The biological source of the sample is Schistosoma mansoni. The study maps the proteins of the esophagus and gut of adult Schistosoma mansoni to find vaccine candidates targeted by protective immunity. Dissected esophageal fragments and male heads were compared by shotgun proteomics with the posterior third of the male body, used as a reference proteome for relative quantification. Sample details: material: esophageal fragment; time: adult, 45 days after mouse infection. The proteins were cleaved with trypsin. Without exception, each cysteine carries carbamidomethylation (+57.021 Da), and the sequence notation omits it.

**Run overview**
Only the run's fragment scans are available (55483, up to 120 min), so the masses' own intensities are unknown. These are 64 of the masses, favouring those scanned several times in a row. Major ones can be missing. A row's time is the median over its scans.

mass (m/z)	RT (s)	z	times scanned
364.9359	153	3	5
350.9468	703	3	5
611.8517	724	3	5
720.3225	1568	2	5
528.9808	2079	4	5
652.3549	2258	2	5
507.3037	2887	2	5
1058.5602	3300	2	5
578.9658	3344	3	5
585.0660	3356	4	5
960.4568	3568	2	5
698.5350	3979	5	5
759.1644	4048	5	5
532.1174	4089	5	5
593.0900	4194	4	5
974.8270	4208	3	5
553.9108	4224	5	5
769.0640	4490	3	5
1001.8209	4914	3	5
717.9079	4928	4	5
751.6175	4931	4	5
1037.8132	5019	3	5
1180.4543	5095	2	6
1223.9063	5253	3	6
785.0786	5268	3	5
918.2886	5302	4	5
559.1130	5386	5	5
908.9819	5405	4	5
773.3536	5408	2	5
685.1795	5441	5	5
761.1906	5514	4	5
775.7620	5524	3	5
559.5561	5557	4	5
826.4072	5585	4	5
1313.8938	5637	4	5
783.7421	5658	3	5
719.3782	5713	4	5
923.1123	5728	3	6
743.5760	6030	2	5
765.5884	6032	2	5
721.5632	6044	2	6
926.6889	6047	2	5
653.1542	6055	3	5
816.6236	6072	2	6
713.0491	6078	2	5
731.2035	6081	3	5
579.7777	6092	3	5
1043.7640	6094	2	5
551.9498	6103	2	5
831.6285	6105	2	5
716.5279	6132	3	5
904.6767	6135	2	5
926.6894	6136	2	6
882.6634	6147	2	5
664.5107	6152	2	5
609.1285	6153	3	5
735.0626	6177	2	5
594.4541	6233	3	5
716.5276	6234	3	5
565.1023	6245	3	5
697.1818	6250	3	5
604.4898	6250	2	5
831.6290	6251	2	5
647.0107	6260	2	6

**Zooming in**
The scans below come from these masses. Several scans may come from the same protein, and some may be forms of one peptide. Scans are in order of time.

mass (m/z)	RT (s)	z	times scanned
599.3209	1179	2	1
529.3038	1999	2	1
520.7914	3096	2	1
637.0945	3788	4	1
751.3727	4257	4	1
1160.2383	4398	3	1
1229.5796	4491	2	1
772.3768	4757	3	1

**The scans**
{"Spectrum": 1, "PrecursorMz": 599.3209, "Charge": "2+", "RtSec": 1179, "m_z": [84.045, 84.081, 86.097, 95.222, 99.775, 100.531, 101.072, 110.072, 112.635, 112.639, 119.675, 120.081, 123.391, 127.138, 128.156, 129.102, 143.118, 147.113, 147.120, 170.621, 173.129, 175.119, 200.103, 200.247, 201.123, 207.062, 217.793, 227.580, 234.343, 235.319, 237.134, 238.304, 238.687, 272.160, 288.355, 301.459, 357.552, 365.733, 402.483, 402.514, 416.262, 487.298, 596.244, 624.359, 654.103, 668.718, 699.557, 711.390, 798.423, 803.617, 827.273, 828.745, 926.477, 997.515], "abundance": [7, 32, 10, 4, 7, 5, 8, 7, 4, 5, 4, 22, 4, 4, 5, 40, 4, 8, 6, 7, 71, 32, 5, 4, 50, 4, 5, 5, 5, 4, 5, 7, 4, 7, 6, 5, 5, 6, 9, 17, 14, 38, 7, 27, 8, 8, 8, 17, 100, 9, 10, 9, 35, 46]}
Matched peaks:
y1: 175.119
y4: 416.262
y5: 487.298
y6: 624.359
y7: 711.390
y8: 798.423
y9: 926.477
y10: 997.515
b2: 201.123
b3: 272.160
a2: 173.129
internal-AQ: 200.103
immonium Q-NH3: 84.045
immonium L/I: 86.097
immonium Q: 101.072
immonium H: 110.072
Possible peptides:
  SLAQSSHAAAVR (confident, 99%)
Source protein: Mothers against decapentaplegic homolog (Smad4, Q6UEH7)

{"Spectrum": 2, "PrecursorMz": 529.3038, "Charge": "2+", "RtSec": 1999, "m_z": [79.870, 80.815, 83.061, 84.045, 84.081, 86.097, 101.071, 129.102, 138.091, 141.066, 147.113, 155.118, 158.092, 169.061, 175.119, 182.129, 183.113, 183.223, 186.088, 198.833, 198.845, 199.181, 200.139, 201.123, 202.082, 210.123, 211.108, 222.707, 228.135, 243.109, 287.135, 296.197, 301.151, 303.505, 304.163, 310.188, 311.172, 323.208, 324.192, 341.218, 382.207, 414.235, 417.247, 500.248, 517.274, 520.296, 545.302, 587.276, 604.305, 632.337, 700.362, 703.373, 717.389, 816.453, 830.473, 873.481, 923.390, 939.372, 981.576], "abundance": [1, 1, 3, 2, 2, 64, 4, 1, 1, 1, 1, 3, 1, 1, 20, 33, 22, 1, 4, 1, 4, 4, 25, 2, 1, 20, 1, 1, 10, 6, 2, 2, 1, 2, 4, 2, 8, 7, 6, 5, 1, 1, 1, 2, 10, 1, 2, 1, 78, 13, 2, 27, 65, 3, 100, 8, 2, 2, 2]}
Matched peaks:
y1: 175.119
y2: 304.163
y4: 517.274
y5: 604.305
y6: 717.389
y7: 830.473
b2: 228.135
b3: 341.218
y1-NH3: 158.092
y2-NH3: 287.135
y4-NH3: 500.248
y5-NH3: 587.276
y6-NH3: 700.362
b2-H2O: 210.123
b2-NH3: 211.108
b3-H2O: 323.208
b3-NH3: 324.192
a1: 101.071
a2: 200.139
prec-H2O(2+): 520.296
internal-IS-H2O: 183.113
internal-IS: 201.123
internal-SN: 202.082
internal-SNV: 301.151
internal-ISNV: 414.235
immonium E-H2O: 84.045
immonium L/I: 86.097
Possible peptides:
  QVIISNVER (confident, 99%)
Source protein: Putative cop-coated vesicle membrane protein P24 (Emp24/gp25l family) (G4V867)
Likely interfering peptide: ANGLASQLER (2+, m/z 529.78): b2 186.088, b3 243.109, y3 417.247, y4 545.302, y5 632.337, y6 703.373, y7 816.453, y8 873.481

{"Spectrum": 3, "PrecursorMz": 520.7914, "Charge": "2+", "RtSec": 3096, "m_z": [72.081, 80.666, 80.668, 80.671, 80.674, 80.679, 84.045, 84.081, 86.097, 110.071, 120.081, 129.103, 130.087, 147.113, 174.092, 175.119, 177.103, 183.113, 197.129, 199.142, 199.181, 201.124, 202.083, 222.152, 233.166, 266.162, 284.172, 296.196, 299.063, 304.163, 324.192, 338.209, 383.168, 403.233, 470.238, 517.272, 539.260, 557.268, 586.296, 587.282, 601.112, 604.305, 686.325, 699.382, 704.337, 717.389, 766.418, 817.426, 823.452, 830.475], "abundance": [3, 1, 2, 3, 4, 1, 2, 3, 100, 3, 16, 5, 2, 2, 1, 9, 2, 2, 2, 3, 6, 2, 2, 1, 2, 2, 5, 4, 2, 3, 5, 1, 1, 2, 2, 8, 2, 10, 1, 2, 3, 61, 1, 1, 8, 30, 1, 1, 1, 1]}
Compared with scan 2, the neutral mass is about 17.02 Da lighter. Recurring here: scan 2's y1, y2, y4, y5, y6 and y7. Moved by the same mass: that scan's b3 to 324.192.
Matched peaks:
y1: 175.119
y2: 304.163
y3: 403.233
y4: 517.272
y5: 604.305
y6: 717.389
y7: 830.475
b3: 324.192
y5-H2O: 586.296
y5-NH3: 587.282
y6-H2O: 699.382
a1: 84.045
a2: 183.113
a3: 296.196
internal-IS: 201.124
internal-SN: 202.083
immonium V: 72.081
immonium L/I: 86.097
Possible peptides:
  [Gln->pyro-Glu]-QVIISNVER (confident, 99%)
Source protein: Putative cop-coated vesicle membrane protein P24 (Emp24/gp25l family) (G4V867)

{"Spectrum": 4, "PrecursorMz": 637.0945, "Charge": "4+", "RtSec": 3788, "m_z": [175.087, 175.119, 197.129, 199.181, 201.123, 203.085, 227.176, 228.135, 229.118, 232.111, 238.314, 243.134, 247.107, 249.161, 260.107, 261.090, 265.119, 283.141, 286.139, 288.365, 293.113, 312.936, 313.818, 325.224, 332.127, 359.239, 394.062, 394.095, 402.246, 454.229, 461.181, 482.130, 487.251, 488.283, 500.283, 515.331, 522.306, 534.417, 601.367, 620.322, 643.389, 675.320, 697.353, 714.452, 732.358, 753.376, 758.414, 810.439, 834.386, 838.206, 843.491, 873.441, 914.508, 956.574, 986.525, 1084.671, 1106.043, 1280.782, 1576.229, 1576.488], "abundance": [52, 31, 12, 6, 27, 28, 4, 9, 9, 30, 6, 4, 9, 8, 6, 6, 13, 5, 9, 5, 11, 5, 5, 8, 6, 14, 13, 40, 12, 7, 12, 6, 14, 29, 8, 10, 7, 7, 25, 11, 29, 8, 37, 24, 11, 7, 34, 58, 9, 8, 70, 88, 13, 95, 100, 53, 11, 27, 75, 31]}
Matched peaks:
y1: 175.119
y3: 359.239
y4: 488.283
y5: 601.367
y6: 714.452
y7: 843.491
y8: 956.574
y9: 1084.671
y11: 1280.782
b2: 203.085
b3: 332.127
a2: 175.087
internal-TPS: 286.139
internal-PVK: 325.224
Possible peptides:
  AMEYLDKTPSEPVKLELIEALR (confident, 99%)
Source protein: Proteasome regulatory subunit-related (G4LX66)

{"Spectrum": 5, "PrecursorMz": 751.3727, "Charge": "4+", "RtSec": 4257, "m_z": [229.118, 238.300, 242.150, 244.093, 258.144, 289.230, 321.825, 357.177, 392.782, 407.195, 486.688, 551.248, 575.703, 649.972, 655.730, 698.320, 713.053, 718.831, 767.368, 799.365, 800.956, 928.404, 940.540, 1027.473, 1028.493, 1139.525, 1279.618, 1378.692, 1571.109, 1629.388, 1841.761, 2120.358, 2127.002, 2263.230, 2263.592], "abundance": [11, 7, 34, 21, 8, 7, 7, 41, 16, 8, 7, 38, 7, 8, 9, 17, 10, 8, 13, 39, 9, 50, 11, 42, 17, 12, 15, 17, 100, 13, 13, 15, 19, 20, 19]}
Matched peaks:
y3: 407.195
y5: 551.248
y6: 698.320
y7: 799.365
y8: 928.404
y9: 1027.473
b7: 767.368
b13: 1279.618
b14: 1378.692
y2-H2O: 258.144
internal-AAV: 242.150
internal-LQD: 357.177
Possible peptides:
  IKESHGDIEGAAAVLQDLQVETFGSMEK (probable, 90%)
Source protein: Proteasome regulatory subunit-related (G4LX66)

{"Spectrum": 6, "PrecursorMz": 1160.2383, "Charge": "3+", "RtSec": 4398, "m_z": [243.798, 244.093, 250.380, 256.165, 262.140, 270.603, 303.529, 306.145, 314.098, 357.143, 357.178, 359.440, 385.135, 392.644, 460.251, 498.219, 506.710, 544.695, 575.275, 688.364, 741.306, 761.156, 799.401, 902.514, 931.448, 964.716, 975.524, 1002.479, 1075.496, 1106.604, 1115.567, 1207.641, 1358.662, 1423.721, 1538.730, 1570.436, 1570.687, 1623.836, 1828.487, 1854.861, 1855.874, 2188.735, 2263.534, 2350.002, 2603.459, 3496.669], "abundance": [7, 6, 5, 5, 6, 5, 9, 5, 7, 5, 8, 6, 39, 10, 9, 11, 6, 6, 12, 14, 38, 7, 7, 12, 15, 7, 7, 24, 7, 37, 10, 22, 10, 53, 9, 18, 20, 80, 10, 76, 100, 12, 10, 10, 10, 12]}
Matched peaks: -
Possible peptides: unassigned

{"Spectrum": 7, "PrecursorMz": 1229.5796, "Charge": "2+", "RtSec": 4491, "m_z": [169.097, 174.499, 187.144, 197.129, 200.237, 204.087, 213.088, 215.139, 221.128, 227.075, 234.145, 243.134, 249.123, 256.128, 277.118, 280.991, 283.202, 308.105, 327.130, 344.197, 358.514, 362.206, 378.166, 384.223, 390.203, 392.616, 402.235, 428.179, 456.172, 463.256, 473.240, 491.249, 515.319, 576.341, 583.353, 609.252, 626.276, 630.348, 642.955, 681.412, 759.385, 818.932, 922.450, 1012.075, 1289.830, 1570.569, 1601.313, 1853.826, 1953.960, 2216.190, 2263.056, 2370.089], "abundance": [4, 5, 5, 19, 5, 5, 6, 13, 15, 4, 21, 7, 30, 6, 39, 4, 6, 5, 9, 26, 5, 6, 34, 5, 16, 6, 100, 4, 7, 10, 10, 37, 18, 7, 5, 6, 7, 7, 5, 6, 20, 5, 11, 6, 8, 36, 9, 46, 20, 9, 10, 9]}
Matched peaks:
y2: 234.145
y4: 402.235
y5: 515.319
y6: 630.348
y7: 759.385
y8: 922.450
b2: 215.139
b3: 362.206
b4: 491.249
y4-H2O: 384.223
b2-H2O: 197.129
b3-H2O: 344.197
b4-H2O: 473.240
a2: 187.144
a4: 463.256
internal-PA: 169.097
internal-PD: 213.088
internal-TF-CO: 221.128
internal-EL: 243.134
internal-TF: 249.123
internal-PAS: 256.128
internal-FE: 277.118
internal-CF: 308.105
internal-PDN: 327.130
internal-TFE: 378.166
internal-FEL: 390.203
internal-PDNE: 456.172
internal-PDNEGI: 626.276
Possible peptides:
  LTFELPDNEGICFYEDLPASK (probable, 90%)
Source protein: Putative cop-coated vesicle membrane protein P24 (Emp24/gp25l family) (G4V867)

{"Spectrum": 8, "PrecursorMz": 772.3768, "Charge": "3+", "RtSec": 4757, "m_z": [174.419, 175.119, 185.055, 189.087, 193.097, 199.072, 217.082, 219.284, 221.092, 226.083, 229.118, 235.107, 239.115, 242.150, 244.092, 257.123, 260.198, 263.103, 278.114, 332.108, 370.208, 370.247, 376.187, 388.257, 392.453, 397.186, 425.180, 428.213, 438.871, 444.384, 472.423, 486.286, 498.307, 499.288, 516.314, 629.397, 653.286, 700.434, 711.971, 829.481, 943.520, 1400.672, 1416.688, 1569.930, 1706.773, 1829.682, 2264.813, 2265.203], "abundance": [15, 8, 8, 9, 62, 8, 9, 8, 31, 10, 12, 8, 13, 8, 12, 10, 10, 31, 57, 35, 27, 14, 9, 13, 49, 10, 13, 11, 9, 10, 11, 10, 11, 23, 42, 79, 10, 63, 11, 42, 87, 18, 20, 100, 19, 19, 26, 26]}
Matched peaks:
y2: 260.198
y3: 388.257
y4: 516.314
y5: 629.397
y6: 700.434
y7: 829.481
y8: 943.520
y13: 1416.688
b2: 221.092
b3: 278.114
b4: 425.180
b6: 653.286
y3-H2O: 370.247
y4-H2O: 498.307
y4-NH3: 499.288
a2: 193.097
a4: 397.186
internal-SE-CO: 189.087
internal-SE-H2O: 199.072
internal-SE: 217.082
internal-NE-H2O: 226.083
internal-ID: 229.118
internal-DF-CO: 235.107
internal-LQ: 242.150
internal-NE: 244.092
internal-QQ: 257.123
internal-DF: 263.103
internal-SED: 332.108
internal-LQQ: 370.208
internal-FID: 376.187
internal-NEAL: 428.213
Possible peptides:
  GYGFIDFVSEDAANEALQQIK (confident, 99%)
Source protein: Putative single-stranded DNA-binding protein mssp-1 (A0A5K4F1A8)

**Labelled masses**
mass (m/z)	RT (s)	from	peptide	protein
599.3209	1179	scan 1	SLAQSSHAAAVR	Smad4
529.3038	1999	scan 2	QVIISNVER	Putative cop-coated vesicle membrane protein P24 (Emp24/gp25l family) (G4V867)
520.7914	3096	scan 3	[Gln->pyro-Glu]-QVIISNVER	Putative cop-coated vesicle membrane protein P24 (Emp24/gp25l family) (G4V867)
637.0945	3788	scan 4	AMEYLDKTPSEPVKLELIEALR	Proteasome regulatory subunit-related (G4LX66)
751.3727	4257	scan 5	IKESHGDIEGAAAVLQDLQVETFGSMEK	Proteasome regulatory subunit-related (G4LX66)
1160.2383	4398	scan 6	unlabelled	-
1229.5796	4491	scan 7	LTFELPDNEGICFYEDLPASK	Putative cop-coated vesicle membrane protein P24 (Emp24/gp25l family) (G4V867)
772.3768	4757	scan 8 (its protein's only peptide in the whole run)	GYGFIDFVSEDAANEALQQIK	Putative single-stranded DNA-binding protein mssp-1 (A0A5K4F1A8) (rests on one peptide)

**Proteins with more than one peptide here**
- Scans 2, 3 and 7: 2 peptides of Putative cop-coated vesicle membrane protein P24 (Emp24/gp25l family) (G4V867). These scans cover residues 22-42 and 67-75 of its 222 residues.
- Scans 4 and 5: 2 peptides of Proteasome regulatory subunit-related (G4LX66). These scans cover residues 101-122 and 145-172 of its 445 residues.